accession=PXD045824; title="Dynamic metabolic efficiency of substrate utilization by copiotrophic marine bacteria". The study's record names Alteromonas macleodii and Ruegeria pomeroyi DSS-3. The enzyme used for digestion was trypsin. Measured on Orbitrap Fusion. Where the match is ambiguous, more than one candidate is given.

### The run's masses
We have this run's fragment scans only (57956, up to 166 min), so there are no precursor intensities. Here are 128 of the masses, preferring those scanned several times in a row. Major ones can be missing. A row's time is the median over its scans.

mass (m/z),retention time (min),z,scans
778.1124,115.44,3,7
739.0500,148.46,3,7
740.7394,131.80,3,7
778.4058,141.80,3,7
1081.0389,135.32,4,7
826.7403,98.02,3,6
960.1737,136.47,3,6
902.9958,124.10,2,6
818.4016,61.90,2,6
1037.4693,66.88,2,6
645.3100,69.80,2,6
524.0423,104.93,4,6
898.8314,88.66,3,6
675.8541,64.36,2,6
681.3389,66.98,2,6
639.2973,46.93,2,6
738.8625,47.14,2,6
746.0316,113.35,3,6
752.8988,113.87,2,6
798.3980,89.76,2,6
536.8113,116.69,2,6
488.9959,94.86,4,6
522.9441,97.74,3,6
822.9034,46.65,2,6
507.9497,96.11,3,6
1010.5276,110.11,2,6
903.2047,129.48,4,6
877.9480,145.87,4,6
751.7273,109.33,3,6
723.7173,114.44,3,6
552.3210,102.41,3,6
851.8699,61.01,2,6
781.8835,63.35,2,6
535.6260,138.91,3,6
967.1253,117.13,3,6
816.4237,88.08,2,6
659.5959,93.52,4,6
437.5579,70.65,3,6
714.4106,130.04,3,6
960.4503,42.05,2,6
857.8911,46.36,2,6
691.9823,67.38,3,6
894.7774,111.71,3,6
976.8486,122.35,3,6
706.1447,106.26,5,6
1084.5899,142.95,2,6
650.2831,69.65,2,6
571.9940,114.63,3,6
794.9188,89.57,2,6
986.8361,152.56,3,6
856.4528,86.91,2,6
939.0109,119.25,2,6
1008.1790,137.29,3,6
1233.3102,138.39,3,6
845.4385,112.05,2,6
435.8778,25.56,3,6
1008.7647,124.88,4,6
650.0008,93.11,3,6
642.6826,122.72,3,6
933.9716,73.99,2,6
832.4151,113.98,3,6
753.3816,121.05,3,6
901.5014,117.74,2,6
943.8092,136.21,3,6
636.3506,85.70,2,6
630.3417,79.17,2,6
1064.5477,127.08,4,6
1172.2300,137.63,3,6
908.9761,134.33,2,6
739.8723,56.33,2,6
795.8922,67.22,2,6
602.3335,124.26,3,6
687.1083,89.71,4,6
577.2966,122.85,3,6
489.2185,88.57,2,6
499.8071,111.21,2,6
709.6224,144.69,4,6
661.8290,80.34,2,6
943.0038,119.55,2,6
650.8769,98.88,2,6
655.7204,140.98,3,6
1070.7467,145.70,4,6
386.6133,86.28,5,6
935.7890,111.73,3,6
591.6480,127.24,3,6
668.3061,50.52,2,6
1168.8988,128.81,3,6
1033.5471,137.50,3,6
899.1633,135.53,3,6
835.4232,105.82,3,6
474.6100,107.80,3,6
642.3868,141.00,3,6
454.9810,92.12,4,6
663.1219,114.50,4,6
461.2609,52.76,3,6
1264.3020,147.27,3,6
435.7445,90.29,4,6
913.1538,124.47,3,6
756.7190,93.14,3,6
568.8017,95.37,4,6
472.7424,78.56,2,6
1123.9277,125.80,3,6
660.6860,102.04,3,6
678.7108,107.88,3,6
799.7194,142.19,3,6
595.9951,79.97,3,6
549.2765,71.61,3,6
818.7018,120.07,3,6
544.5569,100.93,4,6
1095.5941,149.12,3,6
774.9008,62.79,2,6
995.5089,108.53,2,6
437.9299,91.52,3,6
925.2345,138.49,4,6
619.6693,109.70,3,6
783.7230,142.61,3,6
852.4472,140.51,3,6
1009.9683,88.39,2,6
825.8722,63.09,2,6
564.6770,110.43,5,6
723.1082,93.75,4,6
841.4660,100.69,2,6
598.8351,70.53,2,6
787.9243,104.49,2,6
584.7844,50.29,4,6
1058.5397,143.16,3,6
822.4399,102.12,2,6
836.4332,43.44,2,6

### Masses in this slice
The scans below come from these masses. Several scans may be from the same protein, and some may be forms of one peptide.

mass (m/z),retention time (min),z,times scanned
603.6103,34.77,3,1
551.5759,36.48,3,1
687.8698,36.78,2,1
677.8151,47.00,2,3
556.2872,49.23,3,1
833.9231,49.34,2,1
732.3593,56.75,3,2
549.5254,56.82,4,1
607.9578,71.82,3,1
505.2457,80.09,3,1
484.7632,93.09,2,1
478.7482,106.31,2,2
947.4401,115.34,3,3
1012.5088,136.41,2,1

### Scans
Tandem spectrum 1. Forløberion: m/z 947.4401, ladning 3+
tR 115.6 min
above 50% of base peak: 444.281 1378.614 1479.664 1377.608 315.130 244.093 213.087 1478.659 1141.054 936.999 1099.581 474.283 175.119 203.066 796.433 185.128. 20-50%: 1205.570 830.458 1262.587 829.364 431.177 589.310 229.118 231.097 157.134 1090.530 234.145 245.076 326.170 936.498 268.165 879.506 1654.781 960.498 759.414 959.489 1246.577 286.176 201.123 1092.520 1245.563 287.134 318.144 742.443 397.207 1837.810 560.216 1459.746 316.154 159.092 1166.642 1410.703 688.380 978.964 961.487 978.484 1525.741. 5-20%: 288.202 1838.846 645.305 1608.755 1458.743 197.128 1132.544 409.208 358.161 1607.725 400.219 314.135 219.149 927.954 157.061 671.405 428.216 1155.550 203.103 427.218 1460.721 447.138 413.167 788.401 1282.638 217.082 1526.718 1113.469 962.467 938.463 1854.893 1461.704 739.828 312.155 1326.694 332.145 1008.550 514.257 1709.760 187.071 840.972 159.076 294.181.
Fragment ions:
  234.145 y2
  444.281 y4
  671.405 y6
  742.443 y7
  879.506 y8
  1166.642 y10
  1410.703 y12
  1525.741 y13
  1654.781 y14
  1854.893 y16
  927.954 y16^2
  978.484 y17^2
  1092.520 y19^2
  1141.054 y20^2
  1205.570 y21^2
  203.066 b2
  316.154 b3
  431.177 b4
  560.216 b5
  1132.544 y20-17^2
  413.167 b4-18
  326.170 internal PDL
  358.161 internal LDE
  427.218 internal PDLT
  159.092 imm(W)
Peptide matches:
- SDLDEPDLTSLEDEDWTHANLPLSK, 0.99
Protein: DUF2326 domain-containing protein (SPO1235, Q5LU23)
Probable co-eluting peptide: GADAITSGIEGAWKPHPTTWDMGYFK (3+), giving b3 244.093, y2 294.181, b4 315.130, b5 428.216, y5 645.305, y10 1245.563, y12 1479.664

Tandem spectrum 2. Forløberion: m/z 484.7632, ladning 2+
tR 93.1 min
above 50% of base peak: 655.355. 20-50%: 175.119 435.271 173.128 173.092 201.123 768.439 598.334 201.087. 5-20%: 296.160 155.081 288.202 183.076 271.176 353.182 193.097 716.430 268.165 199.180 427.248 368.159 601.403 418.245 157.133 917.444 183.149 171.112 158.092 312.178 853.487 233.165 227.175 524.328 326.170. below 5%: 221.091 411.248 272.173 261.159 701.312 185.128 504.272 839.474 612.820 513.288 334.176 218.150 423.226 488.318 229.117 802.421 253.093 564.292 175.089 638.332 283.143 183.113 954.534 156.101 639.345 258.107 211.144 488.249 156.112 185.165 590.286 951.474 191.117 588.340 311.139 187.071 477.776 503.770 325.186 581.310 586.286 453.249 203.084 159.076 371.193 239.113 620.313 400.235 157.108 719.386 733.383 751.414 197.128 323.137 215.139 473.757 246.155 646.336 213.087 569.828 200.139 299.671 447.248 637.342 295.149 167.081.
Fragment ions:
  175.119 y1
  288.202 y2
  435.271 y3
  598.334 y4
  299.671 y4^2
  655.355 y5
  768.439 y6
  839.474 y7
  201.087 b2
  371.193 b4
  157.108 y1-18
  158.092 y1-17
  271.176 y2-17
  418.245 y3-17
  581.310 y4-17
  638.332 y5-17
  751.414 y6-17
  183.076 b2-18
  296.160 b3-18
  353.182 b4-18
  173.092 a2
  157.133 internal AL-28
  171.112 internal LG
  185.128 internal AL
  193.097 internal GY-28
  221.091 internal GY
  233.165 internal FL-28
  261.159 internal FL
  283.143 internal YF-28
  311.139 internal YF
  334.176 internal LGY
  368.159 internal GYF
Peptide matches:
- EALGYFLR, 0.99
Protein: DUF2326 domain-containing protein (SPO1235, Q5LU23)

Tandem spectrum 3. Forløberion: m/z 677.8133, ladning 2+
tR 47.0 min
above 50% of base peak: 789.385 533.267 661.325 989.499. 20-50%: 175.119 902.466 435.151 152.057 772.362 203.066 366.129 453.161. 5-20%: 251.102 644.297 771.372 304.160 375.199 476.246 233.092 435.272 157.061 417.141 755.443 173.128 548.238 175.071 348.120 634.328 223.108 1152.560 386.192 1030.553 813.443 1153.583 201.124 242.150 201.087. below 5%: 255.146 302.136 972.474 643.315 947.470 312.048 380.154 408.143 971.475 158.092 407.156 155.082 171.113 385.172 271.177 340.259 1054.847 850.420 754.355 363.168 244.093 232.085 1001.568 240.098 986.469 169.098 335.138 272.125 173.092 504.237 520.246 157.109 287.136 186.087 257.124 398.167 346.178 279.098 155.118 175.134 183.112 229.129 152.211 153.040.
Fragment ions:
  175.119 y1
  304.160 y2
  375.199 y3
  476.246 y4
  533.267 y5
  661.325 y6
  789.385 y7
  902.466 y8
  989.499 y9
  1152.560 y10
  203.066 b2
  366.129 b3
  453.161 b4
  157.109 y1-18
  158.092 y1-17
  287.136 y2-17
  643.315 y6-18
  644.297 y6-17
  771.372 y7-18
  772.362 y7-17
  386.192 y7-18^2
  972.474 y9-17
  348.120 b3-18
  435.151 b4-18
  548.238 b5-18
  175.071 a2
  155.082 internal TA-18
  173.092 internal TA
  173.128 internal SI-28
  183.112 internal SI-18
  186.087 internal QG
  201.087 internal AE
  201.124 internal SI
  223.108 internal YS-28
  229.129 internal QQ-28
  233.092 internal YS-18
  242.150 internal IQ
  251.102 internal YS
  257.124 internal QQ
  279.098 internal DY
  302.136 internal TAE
Peptide matches:
- SDYSIQQGTAER, 0.99
Protein: DUF2326 domain-containing protein (SPO1235, Q5LU23)

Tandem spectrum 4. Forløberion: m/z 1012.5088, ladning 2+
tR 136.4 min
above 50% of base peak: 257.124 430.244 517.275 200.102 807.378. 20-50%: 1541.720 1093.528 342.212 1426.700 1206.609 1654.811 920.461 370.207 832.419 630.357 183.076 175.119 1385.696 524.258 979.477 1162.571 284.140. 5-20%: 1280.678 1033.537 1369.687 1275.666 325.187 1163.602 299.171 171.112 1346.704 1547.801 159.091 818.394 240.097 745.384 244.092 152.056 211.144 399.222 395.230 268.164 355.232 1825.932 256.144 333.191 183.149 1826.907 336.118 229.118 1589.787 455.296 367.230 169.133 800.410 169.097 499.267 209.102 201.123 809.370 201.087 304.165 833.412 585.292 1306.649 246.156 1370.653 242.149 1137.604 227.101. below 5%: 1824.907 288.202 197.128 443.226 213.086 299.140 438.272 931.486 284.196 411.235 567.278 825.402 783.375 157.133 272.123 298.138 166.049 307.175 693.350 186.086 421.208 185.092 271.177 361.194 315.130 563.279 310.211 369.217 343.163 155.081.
Fragment ions:
  333.191 y2
  430.244 y3
  517.275 y4
  630.357 y5
  745.384 y6
  832.419 y7
  979.477 y8
  1093.528 y9
  1206.609 y10
  1369.687 y11
  1426.700 y12
  1541.720 y13
  1654.811 y14
  1824.907 y16
  200.102 b2
  257.124 b3
  370.207 b4
  818.394 b8
  931.486 b9
  499.267 y4-18
  183.076 b2-17
  240.097 b3-17
  342.212 a4
  171.112 internal GL
  185.092 internal SP
  186.086 internal QG
  201.123 internal IS
  229.118 internal LD
  256.144 internal PW-28
  284.140 internal PW
  284.196 internal GLL
  299.171 internal QGL
  336.118 internal DGY
  399.222 internal GLLD
  159.091 imm(W)
Peptide matches:
- AQGLLDGYLNFSDISPWK, 0.99
Protein: DUF2326 domain-containing protein (SPO1235, Q5LU23)

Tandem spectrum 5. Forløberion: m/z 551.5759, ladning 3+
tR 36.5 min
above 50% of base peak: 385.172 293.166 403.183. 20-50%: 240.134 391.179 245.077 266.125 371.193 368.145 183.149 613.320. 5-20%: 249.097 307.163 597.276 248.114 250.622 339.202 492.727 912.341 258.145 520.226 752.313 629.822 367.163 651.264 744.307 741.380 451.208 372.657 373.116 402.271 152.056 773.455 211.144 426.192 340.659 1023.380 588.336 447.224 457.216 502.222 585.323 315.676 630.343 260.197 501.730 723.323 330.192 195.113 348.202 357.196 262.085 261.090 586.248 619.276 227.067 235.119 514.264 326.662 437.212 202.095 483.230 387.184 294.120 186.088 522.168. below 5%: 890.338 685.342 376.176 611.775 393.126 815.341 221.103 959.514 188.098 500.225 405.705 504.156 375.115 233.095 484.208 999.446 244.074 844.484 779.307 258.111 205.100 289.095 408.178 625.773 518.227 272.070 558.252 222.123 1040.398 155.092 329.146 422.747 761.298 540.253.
Fragment ions:
  391.179 y3
  520.226 y4
  651.264 y5
  752.313 y6
  912.341 y7
  1040.398 y8
  625.773 y10^2
  266.125 b2
  403.183 b3
  202.095 b3^2
  250.622 b4^2
  613.320 b5
  307.163 b5^2
  741.380 b6
  371.193 b6^2
  451.208 b7^2
  501.730 b8^2
  245.077 y2-18
  368.145 y6-17^2
  1023.380 y8-17
  248.114 b2-18
  249.097 b2-17
  385.172 b3-18
  492.727 b8-18^2
  558.252 b9-18^2
  585.323 a5
  183.149 internal PL-28
  205.100 internal TM-28
  211.144 internal PL
  233.095 internal TM
  235.119 internal HP
  240.134 internal EK-18
  244.074 internal C[Carbamidomethyl]T-18
  258.145 internal EK
  261.090 internal ME
  262.085 internal C[Carbamidomethyl]T
  289.095 internal QC[Carbamidomethyl]
  339.202 internal PLQ
  348.202 internal HPL
  375.115 internal C[Carbamidomethyl]TM-18
  387.184 internal EKE
  393.126 internal C[Carbamidomethyl]TM
  518.227 internal MEKE
  522.168 internal C[Carbamidomethyl]TME
Peptide matches:
- HQHPLQC[Carbamidomethyl]TMEKED, 0.99
Protein: ATP-dependent Clp protease adapter protein ClpS (clpS, Q5LMA7)
Probable co-eluting peptide: GGGGRPDM[Oxidation]AQGGGQDAGKADAAIK (4+), giving y2 260.197, y4 402.271, y6 588.336, b7 597.276, b8 744.307, y8 773.455, b9 815.341, y9 844.484, y10 959.514

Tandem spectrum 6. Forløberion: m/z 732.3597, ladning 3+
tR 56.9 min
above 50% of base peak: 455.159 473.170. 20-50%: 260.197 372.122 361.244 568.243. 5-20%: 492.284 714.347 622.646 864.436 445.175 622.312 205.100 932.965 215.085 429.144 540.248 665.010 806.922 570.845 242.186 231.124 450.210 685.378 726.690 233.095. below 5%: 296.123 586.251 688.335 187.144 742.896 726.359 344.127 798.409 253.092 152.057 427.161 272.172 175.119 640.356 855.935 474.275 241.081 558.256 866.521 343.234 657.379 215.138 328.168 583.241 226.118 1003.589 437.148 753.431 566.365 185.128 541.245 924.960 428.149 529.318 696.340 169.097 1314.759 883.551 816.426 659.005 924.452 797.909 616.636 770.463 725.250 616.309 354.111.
Fragment ions:
  175.119 y1
  272.172 y2
  529.318 y4
  657.379 y5
  770.463 y6
  883.551 y7
  570.845 y10^2
  685.378 y12^2
  742.896 y13^2
  806.922 y14^2
  864.436 y15^2
  932.965 y16^2
  622.312 y16^3
  665.010 y17^3
  583.241 b5
  640.356 y5-17
  753.431 y6-17
  866.521 y7-17
  797.909 y14-18^2
  798.409 y14-17^2
  855.935 y15-17^2
  924.452 y16-17^2
  450.210 b4-18
  726.359 parent-18^3
  726.690 parent-17^3
  622.646 y16^3 M+1
  924.960 y16-17^2 M+1
Peptide matches:
- SDKHDQDNDASVLLQTRPR, 0.90
Protein: ATP-dependent Clp protease adapter protein ClpS (clpS, Q5LMA7)

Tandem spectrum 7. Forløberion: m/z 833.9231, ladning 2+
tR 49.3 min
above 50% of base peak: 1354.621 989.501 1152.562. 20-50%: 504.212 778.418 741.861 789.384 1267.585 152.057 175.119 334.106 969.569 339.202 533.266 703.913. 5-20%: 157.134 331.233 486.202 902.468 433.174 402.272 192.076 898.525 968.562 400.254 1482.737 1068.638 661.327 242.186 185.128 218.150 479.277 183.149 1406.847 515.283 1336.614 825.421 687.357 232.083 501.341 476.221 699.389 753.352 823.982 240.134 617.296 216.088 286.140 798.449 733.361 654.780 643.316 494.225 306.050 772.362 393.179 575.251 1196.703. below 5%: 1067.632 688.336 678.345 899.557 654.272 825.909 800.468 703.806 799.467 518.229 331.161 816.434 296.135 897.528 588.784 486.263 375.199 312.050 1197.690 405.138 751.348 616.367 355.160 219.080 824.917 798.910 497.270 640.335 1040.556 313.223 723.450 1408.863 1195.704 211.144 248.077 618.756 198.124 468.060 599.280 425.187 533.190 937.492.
Relative to scan 3, the neutral mass is about 312.22 Da heavier. The peaks in common include scan 3's y1, y3, y5, y6, y7, y8, y9 and y10. Shifted by that mass: that scan's b2 to 515.283 (b5 here), b3 to 678.345 (b6 here).
Fragment ions:
  175.119 y1
  375.199 y3
  533.266 y5
  661.327 y6
  789.384 y7
  902.468 y8
  989.501 y9
  1152.562 y10
  1267.585 y11
  1354.621 y12
  741.861 y13^2
  185.128 b2
  313.223 b3
  400.254 b4
  515.283 b5
  678.345 b6
  643.316 y6-18
  772.362 y7-17
  1336.614 y12-18
  497.270 b5-18
  157.134 a2
  824.917 parent-18^2
  242.186 internal LK
  331.161 internal KSD
  494.225 internal KSDY
Peptide matches:
- ALKSDYSIQQGTAER, 0.99
Protein: DUF2326 domain-containing protein (SPO1235, Q5LU23)

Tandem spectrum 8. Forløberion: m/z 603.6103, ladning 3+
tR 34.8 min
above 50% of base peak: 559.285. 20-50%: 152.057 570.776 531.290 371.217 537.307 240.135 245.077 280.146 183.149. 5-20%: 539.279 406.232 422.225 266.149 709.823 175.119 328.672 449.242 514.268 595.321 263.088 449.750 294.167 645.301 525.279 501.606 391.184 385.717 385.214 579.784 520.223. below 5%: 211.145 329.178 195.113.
Against scan 5, this peptide measures about 156.10 Da heavier. Shared peaks include that scan's y3 and y4. Moved by the same mass, divided by the ion's charge: scan 5's b2 to 422.225 (b3 here), b3 to 559.285 (b4 here), b3^2 to 280.146 (b4^2 here), b4^2 to 328.672 (b5^2 here), b5^2 to 385.214 (b6^2 here).
Fragment ions:
  263.088 y2
  391.184 y3
  520.223 y4
  294.167 b2
  422.225 b3
  559.285 b4
  280.146 b4^2
  328.672 b5^2
  385.214 b6^2
  449.242 b7^2
  579.784 b9^2
  645.301 b10^2
  709.823 b11^2
  245.077 y2-18
  570.776 b9-18^2
  531.290 a4
  183.149 internal PL-28
  211.145 internal PL
Peptide matches:
- RHQHPLQC[Carbamidomethyl]TMEKED, 0.99
Protein: ATP-dependent Clp protease adapter protein ClpS (clpS, Q5LMA7)

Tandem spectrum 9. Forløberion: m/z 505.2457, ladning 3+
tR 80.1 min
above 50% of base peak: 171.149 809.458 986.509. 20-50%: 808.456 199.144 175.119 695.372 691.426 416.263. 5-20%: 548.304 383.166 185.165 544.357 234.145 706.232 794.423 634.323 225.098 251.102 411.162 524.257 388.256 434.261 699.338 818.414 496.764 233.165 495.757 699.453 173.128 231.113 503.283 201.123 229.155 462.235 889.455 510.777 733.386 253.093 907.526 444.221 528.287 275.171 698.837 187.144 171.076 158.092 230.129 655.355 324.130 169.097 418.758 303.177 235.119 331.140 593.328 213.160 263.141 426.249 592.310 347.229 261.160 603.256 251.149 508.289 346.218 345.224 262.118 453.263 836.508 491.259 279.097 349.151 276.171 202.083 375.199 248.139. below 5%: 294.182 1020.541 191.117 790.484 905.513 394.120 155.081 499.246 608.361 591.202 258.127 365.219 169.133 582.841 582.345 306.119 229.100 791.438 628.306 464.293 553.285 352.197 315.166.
Fragment ions:
  175.119 y1
  303.177 y2
  416.263 y3
  544.357 y4
  691.426 y5
  346.218 y5^2
  790.484 y6
  905.513 y7
  453.263 y7^2
  1020.541 y8
  510.777 y8^2
  592.310 y9^2
  158.092 y1-17
  591.202 b5-18
  706.232 b6-18
  499.246 parent-18^3
Peptide matches:
- QSDYDDVFKLQR, 0.99
Protein: DUF2326 domain-containing protein (SPO1235, Q5LU23)
Probable co-eluting peptide: QFVMDLGAK (2+), giving y3 275.171, y4 388.256, y5 503.283, y6 634.323, y7 733.386

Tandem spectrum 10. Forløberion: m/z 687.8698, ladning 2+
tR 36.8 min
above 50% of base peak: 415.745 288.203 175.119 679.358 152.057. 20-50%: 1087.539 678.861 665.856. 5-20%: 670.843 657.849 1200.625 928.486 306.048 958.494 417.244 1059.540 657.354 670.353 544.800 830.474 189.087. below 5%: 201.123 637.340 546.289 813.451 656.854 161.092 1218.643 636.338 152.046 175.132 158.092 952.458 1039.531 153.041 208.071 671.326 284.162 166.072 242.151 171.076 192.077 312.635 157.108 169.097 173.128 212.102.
Fragment ions:
  175.119 y1
  288.203 y2
  417.244 y3
  546.289 y4
  830.474 y6
  415.745 y6^2
  637.340 y10^2
  189.087 b2
  958.494 b8
  1087.539 b9
  1200.625 b10
  157.108 y1-18
  158.092 y1-17
  813.451 y6-17
  928.486 y7-17
  171.076 b2-18
  284.162 b3-18
  161.092 a2
  1059.540 a9
  678.861 parent-18^2
  679.358 parent-17^2
  173.128 internal SL-28
  201.123 internal SL
  242.151 internal LQ
Peptide matches:
- TSLQDKREELR, 0.99
Protein: DUF2326 domain-containing protein (SPO1235, Q5LU23)

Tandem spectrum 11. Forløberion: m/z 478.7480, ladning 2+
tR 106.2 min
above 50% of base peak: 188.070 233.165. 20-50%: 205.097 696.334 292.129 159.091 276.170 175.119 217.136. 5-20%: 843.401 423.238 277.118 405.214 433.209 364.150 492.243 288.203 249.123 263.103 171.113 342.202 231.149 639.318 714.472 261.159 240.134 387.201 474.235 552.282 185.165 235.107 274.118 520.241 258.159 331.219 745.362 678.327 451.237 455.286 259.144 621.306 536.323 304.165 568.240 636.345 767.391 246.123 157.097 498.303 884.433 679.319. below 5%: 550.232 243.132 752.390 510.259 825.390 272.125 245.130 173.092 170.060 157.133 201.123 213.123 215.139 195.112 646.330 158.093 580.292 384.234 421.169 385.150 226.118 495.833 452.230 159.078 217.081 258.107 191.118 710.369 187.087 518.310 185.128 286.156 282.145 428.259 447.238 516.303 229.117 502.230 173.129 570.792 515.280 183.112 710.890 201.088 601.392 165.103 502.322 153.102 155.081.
Fragment ions:
  205.097 y1
  292.129 y2
  421.169 y3
  568.240 y4
  696.334 y5
  843.401 y6
  261.159 b2
  536.323 b4
  752.390 b6
  187.087 y1-18
  274.118 y2-18
  550.232 y4-18
  678.327 y5-18
  825.390 y6-18
  518.310 b4-18
  233.165 a2
  364.150 internal FES
  387.201 internal KFE-18
  405.214 internal KFE
  423.238 internal FKF
  492.243 internal KFES
  552.282 internal FKFE
  159.091 imm(W)
Peptide matches:
- LFKFESW, 0.99
Protein: DUF2326 domain-containing protein (SPO1235, Q5LU23)

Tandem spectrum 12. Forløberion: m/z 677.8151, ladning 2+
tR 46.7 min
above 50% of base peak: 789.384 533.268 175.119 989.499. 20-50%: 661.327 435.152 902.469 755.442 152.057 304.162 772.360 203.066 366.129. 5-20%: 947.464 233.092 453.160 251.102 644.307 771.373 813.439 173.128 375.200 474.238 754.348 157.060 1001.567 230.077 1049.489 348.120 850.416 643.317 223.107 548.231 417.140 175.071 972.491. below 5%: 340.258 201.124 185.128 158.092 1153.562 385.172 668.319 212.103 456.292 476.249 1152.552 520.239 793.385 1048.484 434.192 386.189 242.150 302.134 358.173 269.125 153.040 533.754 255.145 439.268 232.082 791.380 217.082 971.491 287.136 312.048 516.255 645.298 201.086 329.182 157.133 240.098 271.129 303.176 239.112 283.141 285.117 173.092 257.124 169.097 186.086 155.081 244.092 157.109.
Same precursor as scan 3 and at about the same time. Recurring here: that scan's y2, y3, y4, y5, y6, y7, y8 and y9.
Fragment ions:
  175.119 y1
  304.162 y2
  375.200 y3
  476.249 y4
  533.268 y5
  661.327 y6
  789.384 y7
  902.469 y8
  989.499 y9
  203.066 b2
  366.129 b3
  453.160 b4
  157.109 y1-18
  158.092 y1-17
  287.136 y2-17
  358.173 y3-17
  643.317 y6-18
  771.373 y7-18
  772.360 y7-17
  386.189 y7-18^2
  971.491 y9-18
  348.120 b3-18
  435.152 b4-18
  548.231 b5-18
  175.071 a2
  155.081 internal TA-18
  173.092 internal TA
  173.128 internal SI-28
  186.086 internal QG
  201.086 internal AE
  201.124 internal SI
  223.107 internal YS-28
  233.092 internal YS-18
  242.150 internal IQ
  251.102 internal YS
  257.124 internal QQ
  302.134 internal TAE
  329.182 internal SIQ
Peptide matches:
- SDYSIQQGTAER, 0.99
Protein: DUF2326 domain-containing protein (SPO1235, Q5LU23)

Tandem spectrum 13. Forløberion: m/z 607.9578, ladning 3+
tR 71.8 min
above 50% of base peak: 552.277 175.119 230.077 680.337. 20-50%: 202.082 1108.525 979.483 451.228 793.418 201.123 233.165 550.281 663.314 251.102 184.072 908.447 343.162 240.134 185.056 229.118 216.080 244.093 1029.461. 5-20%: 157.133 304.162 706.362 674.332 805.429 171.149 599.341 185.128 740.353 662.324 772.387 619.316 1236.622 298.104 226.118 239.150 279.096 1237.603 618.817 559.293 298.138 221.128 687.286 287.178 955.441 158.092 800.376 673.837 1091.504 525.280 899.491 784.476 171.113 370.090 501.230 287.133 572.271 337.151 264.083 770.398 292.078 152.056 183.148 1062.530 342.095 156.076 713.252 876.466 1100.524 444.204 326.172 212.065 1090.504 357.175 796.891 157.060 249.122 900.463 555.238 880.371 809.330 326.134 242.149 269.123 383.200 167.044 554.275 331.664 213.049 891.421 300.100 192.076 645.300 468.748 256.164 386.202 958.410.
Fragment ions:
  175.119 y1
  304.162 y2
  451.228 y3
  226.118 y3^2
  552.277 y4
  680.337 y5
  793.418 y6
  908.447 y7
  979.483 y8
  1108.525 y9
  1236.622 y10
  618.817 y10^2
  740.353 y12^2
  796.891 y13^2
  230.077 b2
  343.162 b3
  158.092 y1-17
  287.133 y2-17
  662.324 y5-18
  663.314 y5-17
  331.664 y5-18^2
  891.421 y7-17
  1090.504 y9-18
  1091.504 y9-17
  673.837 y11-18^2
  674.332 y11-17^2
  212.065 b2-18
  213.049 b2-17
  326.134 b3-17
  202.082 a2
  201.123 internal DI-28
  221.128 internal TF-28
  229.118 internal DI
  242.149 internal LQ
  244.093 internal DQ
  249.122 internal TF
  357.175 internal IDQ
  386.202 internal QKE
  501.230 internal DQKE
  619.316 y10^2 M+1
Peptide matches:
- NDIDQKEADLQTFER, 0.99
Protein: DUF2326 domain-containing protein (SPO1235, Q5LU23)

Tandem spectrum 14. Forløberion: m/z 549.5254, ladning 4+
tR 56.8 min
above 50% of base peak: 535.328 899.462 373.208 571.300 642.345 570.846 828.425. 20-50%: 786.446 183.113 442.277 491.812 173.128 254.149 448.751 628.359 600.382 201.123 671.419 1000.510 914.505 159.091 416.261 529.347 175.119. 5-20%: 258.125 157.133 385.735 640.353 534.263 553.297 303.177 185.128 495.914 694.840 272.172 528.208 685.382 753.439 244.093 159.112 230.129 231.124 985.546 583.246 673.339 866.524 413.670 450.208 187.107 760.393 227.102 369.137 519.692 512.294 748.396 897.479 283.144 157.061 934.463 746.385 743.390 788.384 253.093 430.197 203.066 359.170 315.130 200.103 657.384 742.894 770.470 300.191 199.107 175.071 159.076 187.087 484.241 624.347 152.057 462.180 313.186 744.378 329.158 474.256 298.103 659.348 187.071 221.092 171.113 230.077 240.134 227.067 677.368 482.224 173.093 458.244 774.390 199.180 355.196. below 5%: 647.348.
The same neutral mass as scan 6, at another charge and at about the same time. Recurring here: scan 6's b5, y1, y2, y5, y6, y10^2, y12^2 and y13^2.
Fragment ions:
  175.119 y1
  272.172 y2
  657.384 y5
  770.470 y6
  385.735 y6^2
  442.277 y7^2
  491.812 y8^2
  535.328 y9^2
  570.846 y10^2
  628.359 y11^2
  685.382 y12^2
  742.894 y13^2
  203.066 b2
  583.246 b5
  413.670 b7^2
  528.208 b9^2
  512.294 y4-17
  640.353 y5-17
  753.439 y6-17
  866.524 y7-17
  450.208 b4-18
  462.180 b8-17^2
  519.692 b9-17^2
  175.071 a2
  300.191 internal SVL
  743.390 y13^2 M+1
Peptide matches:
- SDKHDQDNDASVLLQTRPR, 0.99
Protein: ATP-dependent Clp protease adapter protein ClpS (clpS, Q5LMA7)

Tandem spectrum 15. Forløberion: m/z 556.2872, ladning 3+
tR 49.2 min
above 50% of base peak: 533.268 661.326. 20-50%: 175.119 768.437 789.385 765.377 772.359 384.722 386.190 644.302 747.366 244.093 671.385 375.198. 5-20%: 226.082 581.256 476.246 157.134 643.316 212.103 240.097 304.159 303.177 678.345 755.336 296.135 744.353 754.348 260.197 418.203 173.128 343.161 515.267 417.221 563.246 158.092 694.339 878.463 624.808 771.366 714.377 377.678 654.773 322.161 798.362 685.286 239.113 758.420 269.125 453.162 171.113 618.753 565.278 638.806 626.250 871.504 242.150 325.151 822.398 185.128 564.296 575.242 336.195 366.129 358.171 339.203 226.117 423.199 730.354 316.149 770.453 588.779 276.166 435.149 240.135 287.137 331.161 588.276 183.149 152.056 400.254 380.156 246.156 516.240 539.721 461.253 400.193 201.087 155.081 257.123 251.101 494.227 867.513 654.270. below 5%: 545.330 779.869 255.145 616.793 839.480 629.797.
The same neutral mass as scan 7, in a different charge state and at about the same time. Shared peaks include scan 7's b2, b4, b6, y1, y3, y5, y6 and y7.
Fragment ions:
  175.119 y1
  304.159 y2
  375.198 y3
  476.246 y4
  533.268 y5
  661.326 y6
  789.385 y7
  185.128 b2
  400.254 b4
  678.345 b6
  765.377 b7
  878.463 b8
  158.092 y1-17
  287.137 y2-17
  358.171 y3-17
  516.240 y5-17
  643.316 y6-18
  644.302 y6-17
  322.161 y6-18^2
  772.359 y7-17
  386.190 y7-18^2
  747.366 b7-18
  157.134 a2
  201.087 internal AE
  242.150 internal IQ
  251.101 internal YS
  257.123 internal QQ
  331.161 internal KSD
  366.129 internal SDY
  453.162 internal SDYS
  494.227 internal KSDY
Peptide matches:
- ALKSDYSIQQGTAER, 0.99
Protein: DUF2326 domain-containing protein (SPO1235, Q5LU23)

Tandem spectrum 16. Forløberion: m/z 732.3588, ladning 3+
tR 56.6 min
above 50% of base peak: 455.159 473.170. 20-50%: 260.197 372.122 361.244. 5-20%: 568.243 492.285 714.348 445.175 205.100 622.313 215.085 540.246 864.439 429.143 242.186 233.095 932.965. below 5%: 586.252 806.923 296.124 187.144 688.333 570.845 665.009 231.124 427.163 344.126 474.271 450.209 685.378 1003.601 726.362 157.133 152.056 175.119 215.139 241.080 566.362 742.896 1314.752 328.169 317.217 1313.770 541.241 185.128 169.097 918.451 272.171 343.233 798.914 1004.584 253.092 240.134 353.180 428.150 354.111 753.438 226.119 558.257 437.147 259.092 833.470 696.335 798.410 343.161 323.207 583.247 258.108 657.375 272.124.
The same precursor as scan 6 and at about the same time. Shared peaks include scan 6's y10^2, y12^2, y13^2, y14^2, y15^2, y16^2, y16^3 and y17^3.
Fragment ions:
  175.119 y1
  272.171 y2
  657.375 y5
  570.845 y10^2
  685.378 y12^2
  742.896 y13^2
  806.923 y14^2
  864.439 y15^2
  932.965 y16^2
  622.313 y16^3
  665.009 y17^3
  583.247 b5
  753.438 y6-17
  798.410 y14-17^2
  450.209 b4-18
  726.362 parent-18^3
  798.914 y14-17^2 M+1
Peptide matches:
- SDKHDQDNDASVLLQTRPR, 0.90
Protein: ATP-dependent Clp protease adapter protein ClpS (clpS, Q5LMA7)

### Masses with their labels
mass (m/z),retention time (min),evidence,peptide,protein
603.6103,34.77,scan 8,RHQHPLQC[Carbamidomethyl]TMEKED,clpS
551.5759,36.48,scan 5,HQHPLQC[Carbamidomethyl]TMEKED,clpS
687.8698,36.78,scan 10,TSLQDKREELR,DUF2326 domain-containing protein (Q5LU23)
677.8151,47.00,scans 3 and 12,SDYSIQQGTAER,DUF2326 domain-containing protein (Q5LU23)
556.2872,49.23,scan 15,ALKSDYSIQQGTAER,DUF2326 domain-containing protein (Q5LU23)
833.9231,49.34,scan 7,ALKSDYSIQQGTAER,DUF2326 domain-containing protein (Q5LU23)
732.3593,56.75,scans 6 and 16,SDKHDQDNDASVLLQTRPR,clpS
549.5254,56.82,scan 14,SDKHDQDNDASVLLQTRPR,clpS
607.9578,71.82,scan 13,NDIDQKEADLQTFER,DUF2326 domain-containing protein (Q5LU23)
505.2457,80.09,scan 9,QSDYDDVFKLQR,DUF2326 domain-containing protein (Q5LU23)
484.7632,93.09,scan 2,EALGYFLR,DUF2326 domain-containing protein (Q5LU23)
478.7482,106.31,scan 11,LFKFESW,DUF2326 domain-containing protein (Q5LU23)
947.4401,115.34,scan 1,SDLDEPDLTSLEDEDWTHANLPLSK,DUF2326 domain-containing protein (Q5LU23)
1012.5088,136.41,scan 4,AQGLLDGYLNFSDISPWK,DUF2326 domain-containing protein (Q5LU23)

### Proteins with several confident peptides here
- Scans 1, 2, 3, 4, 7, 9, 10, 11, 12, 13 and 15: 9 peptides of DUF2326 domain-containing protein (SPO1235, Q5LU23). These scans cover residues 107-149, 152-159, 161-172, 203-217, 407-432 and 592-598 of its 598 residues.
- Scans 5, 6, 8, 14 and 16: 3 peptides of ATP-dependent Clp protease adapter protein ClpS (clpS, Q5LMA7). These scans cover residues 9-27 and 100-113 of its 113 residues.